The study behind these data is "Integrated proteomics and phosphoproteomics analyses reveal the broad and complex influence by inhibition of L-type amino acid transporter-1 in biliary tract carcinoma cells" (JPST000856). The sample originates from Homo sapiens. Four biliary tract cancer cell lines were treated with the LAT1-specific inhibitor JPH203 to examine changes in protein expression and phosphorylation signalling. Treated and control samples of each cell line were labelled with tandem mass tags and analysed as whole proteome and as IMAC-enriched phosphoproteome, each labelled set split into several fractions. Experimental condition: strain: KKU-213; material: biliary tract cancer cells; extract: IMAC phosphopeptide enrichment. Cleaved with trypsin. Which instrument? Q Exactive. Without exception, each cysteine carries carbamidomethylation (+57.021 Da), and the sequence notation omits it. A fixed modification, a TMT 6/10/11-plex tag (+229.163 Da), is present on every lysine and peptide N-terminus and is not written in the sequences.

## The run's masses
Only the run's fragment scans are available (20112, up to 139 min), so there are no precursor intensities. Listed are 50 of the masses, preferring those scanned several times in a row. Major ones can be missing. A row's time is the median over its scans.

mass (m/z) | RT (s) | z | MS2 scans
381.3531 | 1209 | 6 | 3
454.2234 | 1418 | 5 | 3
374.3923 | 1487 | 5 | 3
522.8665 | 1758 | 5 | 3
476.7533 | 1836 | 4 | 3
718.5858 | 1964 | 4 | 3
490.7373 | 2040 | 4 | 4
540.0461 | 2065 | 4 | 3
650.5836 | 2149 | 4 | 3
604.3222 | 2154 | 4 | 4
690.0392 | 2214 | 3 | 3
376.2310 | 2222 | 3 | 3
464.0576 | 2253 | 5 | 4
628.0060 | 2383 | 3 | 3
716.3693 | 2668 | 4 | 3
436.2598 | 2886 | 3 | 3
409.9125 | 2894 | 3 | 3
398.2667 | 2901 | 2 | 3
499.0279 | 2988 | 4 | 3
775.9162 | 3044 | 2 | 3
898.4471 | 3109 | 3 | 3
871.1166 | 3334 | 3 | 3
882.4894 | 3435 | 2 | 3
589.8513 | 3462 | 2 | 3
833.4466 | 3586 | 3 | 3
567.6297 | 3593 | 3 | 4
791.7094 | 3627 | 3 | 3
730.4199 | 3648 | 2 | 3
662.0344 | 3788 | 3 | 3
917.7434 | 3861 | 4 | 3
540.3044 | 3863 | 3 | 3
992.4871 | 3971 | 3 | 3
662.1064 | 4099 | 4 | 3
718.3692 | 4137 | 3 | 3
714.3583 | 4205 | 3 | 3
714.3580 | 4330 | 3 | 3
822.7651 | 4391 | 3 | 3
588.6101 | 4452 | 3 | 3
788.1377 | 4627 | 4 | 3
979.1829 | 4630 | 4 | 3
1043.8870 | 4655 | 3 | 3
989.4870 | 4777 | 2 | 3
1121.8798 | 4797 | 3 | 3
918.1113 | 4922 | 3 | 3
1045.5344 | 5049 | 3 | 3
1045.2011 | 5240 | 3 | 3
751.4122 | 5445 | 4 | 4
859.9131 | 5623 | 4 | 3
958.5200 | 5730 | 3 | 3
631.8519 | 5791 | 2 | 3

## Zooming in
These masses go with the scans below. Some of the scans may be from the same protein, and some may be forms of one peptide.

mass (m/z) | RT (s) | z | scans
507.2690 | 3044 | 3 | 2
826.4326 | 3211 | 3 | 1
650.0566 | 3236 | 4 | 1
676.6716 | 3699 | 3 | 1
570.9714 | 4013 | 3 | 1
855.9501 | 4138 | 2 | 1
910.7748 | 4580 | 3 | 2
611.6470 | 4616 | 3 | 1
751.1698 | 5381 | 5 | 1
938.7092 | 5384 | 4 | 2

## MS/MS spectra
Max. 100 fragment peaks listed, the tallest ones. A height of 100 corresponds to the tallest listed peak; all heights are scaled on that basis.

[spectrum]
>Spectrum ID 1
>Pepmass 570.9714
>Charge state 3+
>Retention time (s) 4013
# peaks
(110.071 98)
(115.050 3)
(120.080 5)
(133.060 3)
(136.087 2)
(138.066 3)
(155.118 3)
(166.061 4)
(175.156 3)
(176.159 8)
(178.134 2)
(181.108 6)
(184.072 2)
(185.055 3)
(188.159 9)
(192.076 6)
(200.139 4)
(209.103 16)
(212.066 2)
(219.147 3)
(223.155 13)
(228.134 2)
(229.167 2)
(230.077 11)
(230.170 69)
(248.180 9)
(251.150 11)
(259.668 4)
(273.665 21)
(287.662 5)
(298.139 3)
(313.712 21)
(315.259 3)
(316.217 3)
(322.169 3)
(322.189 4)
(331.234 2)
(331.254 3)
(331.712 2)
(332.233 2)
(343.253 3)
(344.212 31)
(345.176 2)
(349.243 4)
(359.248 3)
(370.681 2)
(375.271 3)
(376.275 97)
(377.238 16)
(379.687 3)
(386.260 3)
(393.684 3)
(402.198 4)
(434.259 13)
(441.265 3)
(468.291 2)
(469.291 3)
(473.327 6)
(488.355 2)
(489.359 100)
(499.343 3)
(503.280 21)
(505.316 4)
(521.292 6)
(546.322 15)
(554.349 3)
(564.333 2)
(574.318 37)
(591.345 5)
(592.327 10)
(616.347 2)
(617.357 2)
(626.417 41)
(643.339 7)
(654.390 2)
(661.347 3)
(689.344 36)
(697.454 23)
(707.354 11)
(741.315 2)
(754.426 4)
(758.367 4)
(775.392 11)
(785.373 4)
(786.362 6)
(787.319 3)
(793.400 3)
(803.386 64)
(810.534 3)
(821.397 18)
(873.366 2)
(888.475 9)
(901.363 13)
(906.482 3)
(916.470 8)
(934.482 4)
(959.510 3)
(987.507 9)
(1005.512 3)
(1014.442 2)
Sequence: FGS[Phospho]ADNIAHLK
Match confidence: secure, 99%
Next best: none close
Source protein: Transmembrane and coiled-coil domain protein 3 (TMCC3, Q9ULS5) (or a close relative)
What each peak is:
489.359: y2
110.071: imm. H
376.275: y1
230.170: cleaved tag
803.386: b6-H3PO4
626.417: y3
574.318: b4-H3PO4
689.344: b5-H3PO4
697.454: y4
503.280: b3-H3PO4
313.712: y3^2
209.103: internal-AH
377.238: b1
901.363: b6
223.155: internal-HL-CO
434.259: b2
230.077: internal-DN
251.150: internal-HL
987.507: b8-H3PO4
916.470: b7-H3PO4
181.108: internal-AH-CO
120.080: imm. F
200.139: internal-NI-CO
349.243: a1
322.189: internal-IAH
359.248: y1-NH3
787.319: b5
810.534: y5
1014.442: b7
873.366: a6
228.134: internal-NI

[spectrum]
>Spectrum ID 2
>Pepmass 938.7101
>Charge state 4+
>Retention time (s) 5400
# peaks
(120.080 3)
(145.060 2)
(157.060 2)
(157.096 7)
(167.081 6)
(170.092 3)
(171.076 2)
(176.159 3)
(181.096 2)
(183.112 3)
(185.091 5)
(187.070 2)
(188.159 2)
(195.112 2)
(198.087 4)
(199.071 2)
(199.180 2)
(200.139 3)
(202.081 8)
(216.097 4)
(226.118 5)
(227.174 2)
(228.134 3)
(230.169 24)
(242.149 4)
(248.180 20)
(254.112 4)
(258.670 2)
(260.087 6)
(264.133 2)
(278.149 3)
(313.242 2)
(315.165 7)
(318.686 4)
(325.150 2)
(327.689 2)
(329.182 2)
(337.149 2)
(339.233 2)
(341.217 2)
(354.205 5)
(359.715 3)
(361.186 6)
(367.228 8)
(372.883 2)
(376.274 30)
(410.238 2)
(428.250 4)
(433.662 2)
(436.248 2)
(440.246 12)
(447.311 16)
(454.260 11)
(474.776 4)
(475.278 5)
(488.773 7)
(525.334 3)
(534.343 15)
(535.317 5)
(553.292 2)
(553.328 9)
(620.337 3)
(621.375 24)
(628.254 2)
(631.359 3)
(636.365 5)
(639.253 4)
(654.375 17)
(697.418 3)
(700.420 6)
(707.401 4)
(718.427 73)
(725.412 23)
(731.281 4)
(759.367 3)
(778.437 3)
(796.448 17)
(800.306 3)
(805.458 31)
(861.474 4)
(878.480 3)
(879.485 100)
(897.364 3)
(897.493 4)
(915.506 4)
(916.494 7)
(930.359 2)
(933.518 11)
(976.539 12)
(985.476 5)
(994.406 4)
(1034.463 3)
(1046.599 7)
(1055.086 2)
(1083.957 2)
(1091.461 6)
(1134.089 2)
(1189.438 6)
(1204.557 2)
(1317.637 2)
Sequence: HSVTAAT[Phospho]PPPS[Phospho]PTSGESGDLLSNLLQSPSSAK
Match confidence: uncertain, 55%
Next best: HSVTAAT[Phospho]PPPSPTSGES[Phospho]GDLLSNLLQSPSSAK - outside chance, 15%; HSVTAAT[Phospho]PPPSPTS[Phospho]GESGDLLSNLLQSPSSAK - outside chance, 15%; HSVTAAT[Phospho]PPPSPT[Phospho]SGESGDLLSNLLQSPSSAK - outside chance, 10%
Source protein: Exportin-6 (XPO6, Q96QU8)
What each peak is, assuming the first:
879.485: b7-H3PO4
718.427: y5
805.458: y6
376.274: y1
621.375: y4
230.169: cleaved tag
725.412: b5
654.375: b4
796.448: b6
447.311: y2
534.343: y3
976.539: b8-H3PO4
440.246: b7-H3PO4^2
933.518: y7
454.260: b2
553.328: b3
367.228: b1
202.081: internal-SN
315.165: internal-LSN
488.773: b8-H3PO4^2
1046.599: y8
157.096: internal-SP-CO
916.494: y7-NH3
700.420: y5-H2O
260.087: internal-SGD
167.081: internal-SP-H2O
636.365: b4-H2O
354.205: b5-H2O^2
185.091: internal-SP
535.317: b3-H2O
242.149: internal-LQ
216.097: internal-QS
707.401: b5-H2O
318.686: b4-H2O^2
915.506: y7-H2O
198.087: internal-QS-H2O
428.250: internal-LLSN
525.334: a3
697.418: a5
200.139: internal-NL-CO
228.134: internal-NL
778.437: b6-H2O
1034.463: b19-H3PO4^2
359.715: y5^2
339.233: a1
436.248: b2-H2O
195.112: internal-PP
327.689: b4^2
145.060: internal-SG
341.217: internal-NLL
227.174: internal-LL
329.182: internal-LQS
258.670: y3-H2O^2
199.180: internal-LL-CO
187.070: internal-GE

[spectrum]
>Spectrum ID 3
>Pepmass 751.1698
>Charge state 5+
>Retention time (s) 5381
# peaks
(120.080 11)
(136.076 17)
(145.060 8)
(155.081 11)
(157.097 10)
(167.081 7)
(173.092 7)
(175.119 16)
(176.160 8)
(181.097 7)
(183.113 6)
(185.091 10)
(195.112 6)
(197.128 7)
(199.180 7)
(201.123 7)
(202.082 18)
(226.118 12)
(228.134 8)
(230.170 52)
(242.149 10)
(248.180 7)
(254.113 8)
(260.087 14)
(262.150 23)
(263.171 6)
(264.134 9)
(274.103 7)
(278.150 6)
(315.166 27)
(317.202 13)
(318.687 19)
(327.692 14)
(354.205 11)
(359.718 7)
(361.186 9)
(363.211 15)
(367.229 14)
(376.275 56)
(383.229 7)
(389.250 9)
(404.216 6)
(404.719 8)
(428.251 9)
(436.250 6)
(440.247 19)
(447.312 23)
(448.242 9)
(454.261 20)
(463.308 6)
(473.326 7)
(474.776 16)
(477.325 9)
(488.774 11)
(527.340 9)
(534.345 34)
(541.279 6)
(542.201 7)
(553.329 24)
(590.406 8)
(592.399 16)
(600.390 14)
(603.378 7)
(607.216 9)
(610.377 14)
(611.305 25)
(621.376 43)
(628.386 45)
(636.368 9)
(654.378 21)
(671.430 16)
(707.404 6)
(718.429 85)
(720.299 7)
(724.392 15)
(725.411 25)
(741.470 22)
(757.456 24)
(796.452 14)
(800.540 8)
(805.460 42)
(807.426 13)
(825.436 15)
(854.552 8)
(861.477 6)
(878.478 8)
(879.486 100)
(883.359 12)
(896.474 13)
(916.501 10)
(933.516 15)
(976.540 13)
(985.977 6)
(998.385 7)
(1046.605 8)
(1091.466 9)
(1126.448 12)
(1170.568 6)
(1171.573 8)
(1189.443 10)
Sequence: HSVTAAT[Phospho]PPPS[Phospho]PTSGESGDLLSNLLQSPSSAK
Match confidence: favoured, 65%
Next best: HSVTAAT[Phospho]PPPSPTS[Phospho]GESGDLLSNLLQSPSSAK - outside chance, 10%; HSVTAAT[Phospho]PPPSPTSGES[Phospho]GDLLSNLLQSPSSAK - outside chance, 10%; HSVTAAT[Phospho]PPPSPT[Phospho]SGESGDLLSNLLQSPSSAK - outside chance, 5%
Source protein: Exportin-6 (XPO6, Q96QU8)
What each peak is, assuming the first:
879.486: b7-H3PO4
718.429: y5
376.275: y1
230.170: cleaved tag
621.376: y4
805.460: y6
534.345: y3
315.166: internal-LSN
725.411: b5
553.329: b3
447.312: y2
654.378: b4
454.261: b2
440.247: b7-H3PO4^2
318.687: b4-H2O^2
202.082: internal-SN
933.516: y7
363.211: b5^2
327.692: b4^2
260.087: internal-SGD
796.452: b6
367.229: b1
976.540: b8-H3PO4
488.774: b8-H3PO4^2
354.205: b5-H2O^2
155.081: internal-TA-H2O
916.501: y7-NH3
242.149: internal-LQ
157.097: internal-SP-CO
185.091: internal-SP
428.251: internal-LLSN
607.216: internal-PS[Phospho]PTSG
636.368: b4-H2O
1046.605: y8
1171.573: b9
228.134: internal-NL
145.060: internal-SG
359.718: y5^2
274.103: internal-SGE
201.123: internal-VT
173.092: internal-TA
167.081: internal-SP-H2O
195.112: internal-PP
183.113: internal-VT-H2O
707.404: b5-H2O
436.250: b2-H2O

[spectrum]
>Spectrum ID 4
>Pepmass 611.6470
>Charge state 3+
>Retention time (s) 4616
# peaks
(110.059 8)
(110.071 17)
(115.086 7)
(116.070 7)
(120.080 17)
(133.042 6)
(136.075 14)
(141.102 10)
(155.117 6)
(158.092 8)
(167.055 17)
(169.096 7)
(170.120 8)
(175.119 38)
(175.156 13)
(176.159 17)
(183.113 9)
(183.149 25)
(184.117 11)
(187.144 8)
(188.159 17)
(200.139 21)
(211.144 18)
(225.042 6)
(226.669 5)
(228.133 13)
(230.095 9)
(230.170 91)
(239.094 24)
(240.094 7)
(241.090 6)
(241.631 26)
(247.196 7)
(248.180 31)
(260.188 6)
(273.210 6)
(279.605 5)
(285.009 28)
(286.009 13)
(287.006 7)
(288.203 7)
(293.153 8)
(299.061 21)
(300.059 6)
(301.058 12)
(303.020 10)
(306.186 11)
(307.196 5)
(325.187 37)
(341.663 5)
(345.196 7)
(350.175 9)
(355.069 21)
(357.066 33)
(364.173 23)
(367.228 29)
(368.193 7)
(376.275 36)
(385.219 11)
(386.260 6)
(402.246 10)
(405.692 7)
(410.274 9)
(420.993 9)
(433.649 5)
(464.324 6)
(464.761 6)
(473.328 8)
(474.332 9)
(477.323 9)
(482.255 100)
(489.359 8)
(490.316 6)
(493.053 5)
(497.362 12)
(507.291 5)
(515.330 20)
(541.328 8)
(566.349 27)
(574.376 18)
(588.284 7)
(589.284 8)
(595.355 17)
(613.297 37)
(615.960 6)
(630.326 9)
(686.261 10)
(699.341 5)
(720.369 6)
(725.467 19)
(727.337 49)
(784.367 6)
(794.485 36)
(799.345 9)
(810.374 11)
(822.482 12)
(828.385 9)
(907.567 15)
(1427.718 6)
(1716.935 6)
Sequence: HDMNTLS[Phospho]LPLNIR
Match confidence: secure, 99%
Next best: none close
Source protein: Transmembrane and coiled-coil domain protein 3 (TMCC3, Q9ULS5)
What each peak is:
482.255: b2
230.170: cleaved tag
727.337: b4
175.119: y1
325.187: internal-PLN
613.297: b3
794.485: y7-H3PO4
367.228: b1
241.631: b2^2
364.173: b4^2
515.330: y4
725.467: y6
595.355: y5-NH3
110.071: imm. H
907.567: y8-H3PO4
184.117: b1^2
810.374: b5-H2O
385.219: y3-NH3
402.246: y3
828.385: b5
158.092: y1-NH3
405.692: b5-H2O^2
288.203: y2
699.341: a4

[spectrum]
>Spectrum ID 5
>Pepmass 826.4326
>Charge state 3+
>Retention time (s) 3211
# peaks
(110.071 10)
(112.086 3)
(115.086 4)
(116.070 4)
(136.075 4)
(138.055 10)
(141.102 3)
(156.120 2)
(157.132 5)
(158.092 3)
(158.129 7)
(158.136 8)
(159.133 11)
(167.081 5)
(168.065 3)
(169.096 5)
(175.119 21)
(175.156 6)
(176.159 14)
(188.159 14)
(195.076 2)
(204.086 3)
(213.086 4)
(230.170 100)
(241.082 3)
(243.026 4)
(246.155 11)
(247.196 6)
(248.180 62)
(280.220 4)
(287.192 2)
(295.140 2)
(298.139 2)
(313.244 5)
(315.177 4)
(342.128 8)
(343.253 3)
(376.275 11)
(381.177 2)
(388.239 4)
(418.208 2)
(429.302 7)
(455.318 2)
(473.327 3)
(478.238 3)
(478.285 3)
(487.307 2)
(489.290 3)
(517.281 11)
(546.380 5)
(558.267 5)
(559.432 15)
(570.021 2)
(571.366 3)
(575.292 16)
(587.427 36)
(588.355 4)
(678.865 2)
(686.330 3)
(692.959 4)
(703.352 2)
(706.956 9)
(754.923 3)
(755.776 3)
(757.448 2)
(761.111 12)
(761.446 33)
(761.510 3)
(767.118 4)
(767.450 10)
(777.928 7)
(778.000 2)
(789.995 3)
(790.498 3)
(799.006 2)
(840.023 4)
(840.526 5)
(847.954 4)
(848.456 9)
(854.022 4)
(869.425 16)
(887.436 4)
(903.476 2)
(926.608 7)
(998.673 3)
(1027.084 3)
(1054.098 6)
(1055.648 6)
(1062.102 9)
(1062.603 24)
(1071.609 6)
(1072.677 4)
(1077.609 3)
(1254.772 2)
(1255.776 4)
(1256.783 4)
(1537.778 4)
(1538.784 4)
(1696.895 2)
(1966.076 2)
Sequence: KPLEEKPS[Phospho]QPYS[Phospho]AR
Match confidence: secure, 99%
Next best: none close
Source protein: Protocadherin Fat 1 (FAT1, Q14517)
What each peak is:
230.170: cleaved tag
587.427: b1
175.119: y1
575.292: y5-H3PO4
559.432: a1
246.155: y2
706.956: b6^2
926.608: b4
1055.648: b5
854.022: b9-H3PO4^2
315.177: y3-H3PO4
136.075: imm. Y
790.498: b8-H3PO4^2 isotope
158.092: y1-NH3
112.086: imm. R-NH3
789.995: b8-H3PO4^2
478.238: y4-H3PO4
703.352: y6-H3PO4

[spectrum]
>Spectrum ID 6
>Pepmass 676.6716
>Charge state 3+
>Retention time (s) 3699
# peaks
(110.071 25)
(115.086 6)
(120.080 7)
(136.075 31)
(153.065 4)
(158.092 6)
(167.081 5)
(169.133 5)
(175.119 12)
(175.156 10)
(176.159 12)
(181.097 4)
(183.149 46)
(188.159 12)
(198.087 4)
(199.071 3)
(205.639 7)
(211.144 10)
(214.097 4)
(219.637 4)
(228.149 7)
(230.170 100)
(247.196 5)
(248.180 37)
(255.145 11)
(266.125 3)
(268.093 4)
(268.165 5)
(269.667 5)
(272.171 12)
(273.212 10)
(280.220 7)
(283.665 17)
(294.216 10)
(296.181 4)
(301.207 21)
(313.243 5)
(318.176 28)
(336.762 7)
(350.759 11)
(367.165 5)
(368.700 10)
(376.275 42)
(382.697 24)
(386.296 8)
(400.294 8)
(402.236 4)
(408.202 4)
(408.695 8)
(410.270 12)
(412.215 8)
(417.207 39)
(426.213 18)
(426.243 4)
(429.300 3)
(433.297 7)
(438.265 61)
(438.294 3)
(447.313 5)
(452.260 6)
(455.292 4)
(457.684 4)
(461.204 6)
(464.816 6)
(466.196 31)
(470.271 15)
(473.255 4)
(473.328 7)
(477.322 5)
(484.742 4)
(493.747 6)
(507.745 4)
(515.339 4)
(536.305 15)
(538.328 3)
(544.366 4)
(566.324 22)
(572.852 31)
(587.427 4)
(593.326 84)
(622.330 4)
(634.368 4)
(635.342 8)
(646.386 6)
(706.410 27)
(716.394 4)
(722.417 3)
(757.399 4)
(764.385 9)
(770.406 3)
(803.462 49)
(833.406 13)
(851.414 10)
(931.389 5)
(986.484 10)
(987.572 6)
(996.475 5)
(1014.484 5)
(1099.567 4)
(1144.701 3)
Sequence: AHQS[Phospho]ESYLPIGCK
Match confidence: secure, 99%
Next best: none close
Source protein: Breast cancer anti-estrogen resistance protein 3 (BCAR3, O75815)
What each peak is:
230.170: cleaved tag
593.326: y3
438.265: b2
803.462: y5
183.149: internal-LP-CO
376.275: y1
466.196: b6-H2O^2
136.075: imm. Y
318.176: b4-H3PO4^2
706.410: y4
110.071: imm. H
382.697: b5-H3PO4^2
566.324: b3
301.207: b1
426.213: b6-H3PO4^2
283.665: b3^2
536.305: y2
410.270: a2
851.414: b6-H3PO4
211.144: internal-LP
273.212: a1
764.385: b5-H3PO4
635.342: b4-H3PO4
931.389: b6-H2O
1014.484: b7-H3PO4
367.165: b4^2
268.165: internal-PIG
507.745: b7-H3PO4^2
402.236: y5^2
219.637: b2^2
266.125: internal-HQ
538.328: a3

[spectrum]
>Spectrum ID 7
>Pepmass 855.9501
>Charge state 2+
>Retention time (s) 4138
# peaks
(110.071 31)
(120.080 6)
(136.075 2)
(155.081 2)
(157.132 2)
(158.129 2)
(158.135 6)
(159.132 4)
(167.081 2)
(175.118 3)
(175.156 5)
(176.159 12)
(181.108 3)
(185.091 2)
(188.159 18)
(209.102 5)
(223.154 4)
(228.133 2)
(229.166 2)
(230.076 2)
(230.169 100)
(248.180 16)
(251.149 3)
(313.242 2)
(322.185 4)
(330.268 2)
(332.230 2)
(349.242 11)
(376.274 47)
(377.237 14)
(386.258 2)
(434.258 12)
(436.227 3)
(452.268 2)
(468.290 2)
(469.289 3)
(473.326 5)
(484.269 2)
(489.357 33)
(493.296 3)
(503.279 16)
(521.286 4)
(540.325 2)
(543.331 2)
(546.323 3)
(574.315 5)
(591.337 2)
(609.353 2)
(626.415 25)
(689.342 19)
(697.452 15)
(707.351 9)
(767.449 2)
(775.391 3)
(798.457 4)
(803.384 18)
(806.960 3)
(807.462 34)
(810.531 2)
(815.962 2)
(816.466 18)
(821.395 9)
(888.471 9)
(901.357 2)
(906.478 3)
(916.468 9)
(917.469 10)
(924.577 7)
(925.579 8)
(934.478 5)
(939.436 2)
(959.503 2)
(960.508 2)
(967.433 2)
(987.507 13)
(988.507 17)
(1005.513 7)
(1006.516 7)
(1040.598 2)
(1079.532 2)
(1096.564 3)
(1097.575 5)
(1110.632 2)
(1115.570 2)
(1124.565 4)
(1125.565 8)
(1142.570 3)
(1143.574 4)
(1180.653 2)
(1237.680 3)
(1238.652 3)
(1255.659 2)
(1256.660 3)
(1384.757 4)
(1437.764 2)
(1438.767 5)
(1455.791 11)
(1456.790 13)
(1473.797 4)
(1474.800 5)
The same neutral mass as scan 1, at another charge, but 2 min later. The peaks in common include scan 1's b1, b2, b6, y1, y2, y3, y4 and y5.
Sequence: FGS[Phospho]ADNIAHLK
Match confidence: secure, 99%
Next best: none close
Source protein: Transmembrane and coiled-coil domain protein 3 (TMCC3, Q9ULS5) (or a close relative)
What each peak is:
230.169: cleaved tag
376.274: y1
489.357: y2
110.071: imm. H
626.415: y3
689.342: b5-H3PO4
803.384: b6-H3PO4
503.279: b3-H3PO4
697.452: y4
377.237: b1
987.507: b8-H3PO4
434.258: b2
349.242: a1
917.469: b7-H3PO4 isotope
916.468: b7-H3PO4
925.579: y6 isotope
924.577: y6
120.080: imm. F
574.315: b4-H3PO4
1124.565: b9-H3PO4
322.185: internal-IAH
806.960: precursor-H3PO4^2
436.227: internal-NIAH
810.531: y5
1110.632: y8
901.357: b6

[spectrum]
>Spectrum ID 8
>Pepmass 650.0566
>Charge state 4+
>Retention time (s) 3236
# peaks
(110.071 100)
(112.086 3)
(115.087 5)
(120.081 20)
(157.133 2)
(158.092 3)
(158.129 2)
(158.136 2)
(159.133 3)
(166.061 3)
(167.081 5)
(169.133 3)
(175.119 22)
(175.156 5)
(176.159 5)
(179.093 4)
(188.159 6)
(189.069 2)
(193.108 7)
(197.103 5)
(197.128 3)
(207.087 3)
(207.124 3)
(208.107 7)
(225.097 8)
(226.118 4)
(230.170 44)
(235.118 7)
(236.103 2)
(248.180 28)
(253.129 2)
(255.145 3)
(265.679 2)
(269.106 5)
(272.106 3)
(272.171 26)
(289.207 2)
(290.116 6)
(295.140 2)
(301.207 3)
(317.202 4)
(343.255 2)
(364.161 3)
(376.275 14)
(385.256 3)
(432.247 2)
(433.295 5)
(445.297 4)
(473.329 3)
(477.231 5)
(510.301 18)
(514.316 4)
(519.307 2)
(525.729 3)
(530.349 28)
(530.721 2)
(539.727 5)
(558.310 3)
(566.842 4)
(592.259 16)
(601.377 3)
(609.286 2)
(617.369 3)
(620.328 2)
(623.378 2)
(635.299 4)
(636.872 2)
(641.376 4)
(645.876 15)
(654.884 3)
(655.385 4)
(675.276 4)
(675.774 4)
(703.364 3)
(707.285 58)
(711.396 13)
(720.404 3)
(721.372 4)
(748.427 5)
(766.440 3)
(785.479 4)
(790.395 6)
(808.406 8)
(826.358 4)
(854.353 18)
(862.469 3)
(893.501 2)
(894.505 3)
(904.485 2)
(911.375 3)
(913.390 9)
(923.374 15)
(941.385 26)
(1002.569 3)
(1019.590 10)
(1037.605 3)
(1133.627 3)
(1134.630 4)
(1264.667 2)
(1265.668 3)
Sequence: SCDDFSHMGTLPHSKS[Phospho]PR
Match confidence: probable, 85%
Next best: SCDDFSHMGTLPHS[Phospho]KSPR - outside chance, 10%
Source protein: Breast cancer anti-estrogen resistance protein 3 (BCAR3, O75815)
What each peak is, assuming the first:
110.071: imm. H
707.285: b4
230.170: cleaved tag
941.385: b6
272.171: y2
175.119: y1
120.081: imm. F
854.353: b5
510.301: y7-H3PO4^2
592.259: b3
923.374: b6-H2O
645.876: y10-H3PO4^2
711.396: y11-H3PO4^2
1019.590: y7-H3PO4
913.390: a6
225.097: internal-SH
235.118: internal-PH
290.116: internal-MGT
539.727: b7^2
197.103: internal-SH-CO
477.231: b2
269.106: internal-HM
317.202: b1
445.297: internal-SK
826.358: a5
566.842: y8-H3PO4^2
785.479: y5-H3PO4
675.774: b10-H2O^2 isotope
675.276: b10-H2O^2
207.124: internal-PH-CO
112.086: imm. R-NH3
158.092: y1-NH3
207.087: internal-SH-H2O
272.106: internal-MGT-H2O
617.369: y9-H3PO4^2
255.145: y2-NH3
289.207: a1
530.721: b7-H2O^2
189.069: internal-MG

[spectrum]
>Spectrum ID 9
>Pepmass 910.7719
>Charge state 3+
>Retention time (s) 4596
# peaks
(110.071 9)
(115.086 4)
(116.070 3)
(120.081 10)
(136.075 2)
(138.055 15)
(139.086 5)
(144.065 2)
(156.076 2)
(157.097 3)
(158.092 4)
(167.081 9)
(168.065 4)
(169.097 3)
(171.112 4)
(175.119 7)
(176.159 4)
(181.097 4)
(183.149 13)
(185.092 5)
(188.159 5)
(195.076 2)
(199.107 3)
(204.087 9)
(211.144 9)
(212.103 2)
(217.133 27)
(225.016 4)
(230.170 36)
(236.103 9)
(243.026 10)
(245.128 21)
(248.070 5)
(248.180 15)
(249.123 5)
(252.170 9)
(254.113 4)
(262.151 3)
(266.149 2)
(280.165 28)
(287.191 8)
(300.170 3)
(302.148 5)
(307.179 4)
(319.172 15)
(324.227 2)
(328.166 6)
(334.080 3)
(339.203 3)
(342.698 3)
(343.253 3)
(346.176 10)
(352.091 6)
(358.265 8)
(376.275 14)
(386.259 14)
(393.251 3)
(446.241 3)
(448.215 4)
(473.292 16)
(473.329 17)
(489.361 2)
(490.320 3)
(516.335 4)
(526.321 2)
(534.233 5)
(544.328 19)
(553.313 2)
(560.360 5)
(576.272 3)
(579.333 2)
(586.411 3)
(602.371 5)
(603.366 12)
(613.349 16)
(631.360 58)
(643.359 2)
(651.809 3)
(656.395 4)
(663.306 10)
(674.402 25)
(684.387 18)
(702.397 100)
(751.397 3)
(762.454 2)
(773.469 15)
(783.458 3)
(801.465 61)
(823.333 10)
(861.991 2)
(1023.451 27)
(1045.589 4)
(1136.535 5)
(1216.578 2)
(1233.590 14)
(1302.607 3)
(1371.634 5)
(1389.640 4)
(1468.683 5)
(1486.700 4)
Sequence: GVSASAVPFTPSS[Phospho]PLLSCSQEGSR
Match confidence: probable, 95%
Next best: none close
Source protein: ARF GTPase-activating protein GIT1 (GIT1, Q9Y2X7)
What each peak is:
702.397: b6
801.465: b7
631.360: b5
230.170: cleaved tag
1023.451: y9
217.133: internal-PF-CO
674.402: a6
245.128: internal-PF
544.328: b4
684.387: b6-H2O
473.292: b3
613.349: b5-H2O
773.469: a7
319.172: y3
386.259: b2
1233.590: y11
183.149: internal-PL-CO
603.366: a5
663.306: y6
120.081: imm. F
346.176: internal-PFT
823.333: y7
167.081: internal-PS-H2O
211.144: internal-PL
358.265: a2
287.191: b1
175.119: y1
352.091: internal-PSS[Phospho]
328.166: internal-PFT-H2O
248.070: internal-SC
1136.535: y10
185.092: internal-PS
249.123: internal-FT
302.148: y3-NH3
516.335: a4
1486.700: y14-H3PO4
1045.589: b9
448.215: y4
158.092: y1-NH3
1389.640: y13-H3PO4
171.112: internal-AV
181.097: internal-TP-H2O
1302.607: y12-H3PO4
199.107: internal-TP
157.097: internal-PS-CO
651.809: y12-H3PO4^2
334.080: internal-PSS[Phospho]-H2O
576.272: y5
783.458: b7-H2O
262.151: y2
324.227: internal-PLL
526.321: b4-H2O

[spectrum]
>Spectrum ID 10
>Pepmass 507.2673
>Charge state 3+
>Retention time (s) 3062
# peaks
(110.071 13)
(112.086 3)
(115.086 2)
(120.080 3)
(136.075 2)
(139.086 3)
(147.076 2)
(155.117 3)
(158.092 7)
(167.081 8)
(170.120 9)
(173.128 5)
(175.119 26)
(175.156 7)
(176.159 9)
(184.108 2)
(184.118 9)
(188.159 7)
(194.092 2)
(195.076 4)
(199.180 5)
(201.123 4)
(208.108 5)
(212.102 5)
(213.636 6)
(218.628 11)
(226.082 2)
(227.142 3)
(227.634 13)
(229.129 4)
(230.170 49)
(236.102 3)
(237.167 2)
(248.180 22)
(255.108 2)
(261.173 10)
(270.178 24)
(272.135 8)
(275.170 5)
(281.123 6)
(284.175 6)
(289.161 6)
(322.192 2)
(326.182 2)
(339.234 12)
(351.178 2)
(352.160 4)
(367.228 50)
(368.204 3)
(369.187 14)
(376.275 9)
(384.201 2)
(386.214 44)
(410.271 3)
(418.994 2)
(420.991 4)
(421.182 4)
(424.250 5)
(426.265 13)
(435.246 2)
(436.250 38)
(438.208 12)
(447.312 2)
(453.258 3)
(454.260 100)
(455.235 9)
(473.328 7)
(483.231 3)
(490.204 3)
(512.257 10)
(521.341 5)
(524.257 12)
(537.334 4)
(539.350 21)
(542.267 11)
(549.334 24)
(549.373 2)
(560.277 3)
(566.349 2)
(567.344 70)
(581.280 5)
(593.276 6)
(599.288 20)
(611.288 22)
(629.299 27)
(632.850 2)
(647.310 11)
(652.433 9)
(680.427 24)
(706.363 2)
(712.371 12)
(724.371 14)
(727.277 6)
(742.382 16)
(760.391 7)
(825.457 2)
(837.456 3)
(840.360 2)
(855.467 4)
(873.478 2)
Sequence: HSLLLSSS[Phospho]PNR
Match confidence: probable, 85%
Next best: HSLLLS[Phospho]SSPNR - outside chance, 10%
Source protein: Isoform 3 of PABIR family member 2 (PABIR2, Q7Z309-3) (or a close relative)
What each peak is, assuming the first:
454.260: b2
567.344: b3
367.228: b1
230.170: cleaved tag
386.214: y3
436.250: b2-H2O
629.299: y6-H3PO4
175.119: y1
680.427: b4
549.334: b3-H2O
539.350: a3
742.382: y7-H3PO4
369.187: y3-NH3
426.265: a2
110.071: imm. H
227.634: b2^2
339.234: a1
542.267: y5-H3PO4
218.628: b2-H2O^2
652.433: a4
184.118: b1^2
455.235: y4-H3PO4
272.135: y2-NH3
760.391: precursor^2
158.092: y1-NH3
284.175: b3^2
289.161: y2
727.277: y6
173.128: internal-SL-CO
212.102: internal-PN
275.170: b3-H2O^2
201.123: internal-SL
855.467: y8-H3PO4
112.086: imm. R-NH3
368.204: y3-H2O
184.108: internal-PN-CO
840.360: y7

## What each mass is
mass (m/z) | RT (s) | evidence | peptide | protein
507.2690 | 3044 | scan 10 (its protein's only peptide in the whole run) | HSLLLSSS[Phospho]PNR (site uncertain) | PABIR2 (or a close relative) (rests on one peptide)
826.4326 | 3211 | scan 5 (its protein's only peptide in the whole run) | KPLEEKPS[Phospho]QPYS[Phospho]AR | FAT1 (rests on one peptide)
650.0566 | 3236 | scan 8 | SCDDFSHMGTLPHSKS[Phospho]PR (site uncertain) | BCAR3
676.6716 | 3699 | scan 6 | AHQS[Phospho]ESYLPIGCK | BCAR3
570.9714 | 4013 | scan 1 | FGS[Phospho]ADNIAHLK | TMCC3 (or a close relative)
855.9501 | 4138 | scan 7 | FGS[Phospho]ADNIAHLK | TMCC3 (or a close relative)
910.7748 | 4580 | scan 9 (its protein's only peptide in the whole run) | GVSASAVPFTPSS[Phospho]PLLSCSQEGSR | GIT1 (rests on one peptide)
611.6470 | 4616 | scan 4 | HDMNTLS[Phospho]LPLNIR | TMCC3
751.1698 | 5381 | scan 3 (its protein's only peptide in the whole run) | HSVTAAT[Phospho]PPPS[Phospho]PTSGESGDLLSNLLQSPSSAK (site uncertain) | XPO6 (rests on one peptide)
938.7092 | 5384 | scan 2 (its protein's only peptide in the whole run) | HSVTAAT[Phospho]PPPS[Phospho]PTSGESGDLLSNLLQSPSSAK (site uncertain) | XPO6 (rests on one peptide)

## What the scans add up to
- Scans 1, 4 and 7: 2 peptides of Transmembrane and coiled-coil domain protein 3 (TMCC3, Q9ULS5). These scans cover residues 30-42 and 214-224 of its 477 residues. 1 of the peptides could also come from a close relative.
- Scans 6 and 8: 2 peptides of Breast cancer anti-estrogen resistance protein 3 (BCAR3, O75815). These scans cover residues 63-80 and 335-347 of its 825 residues.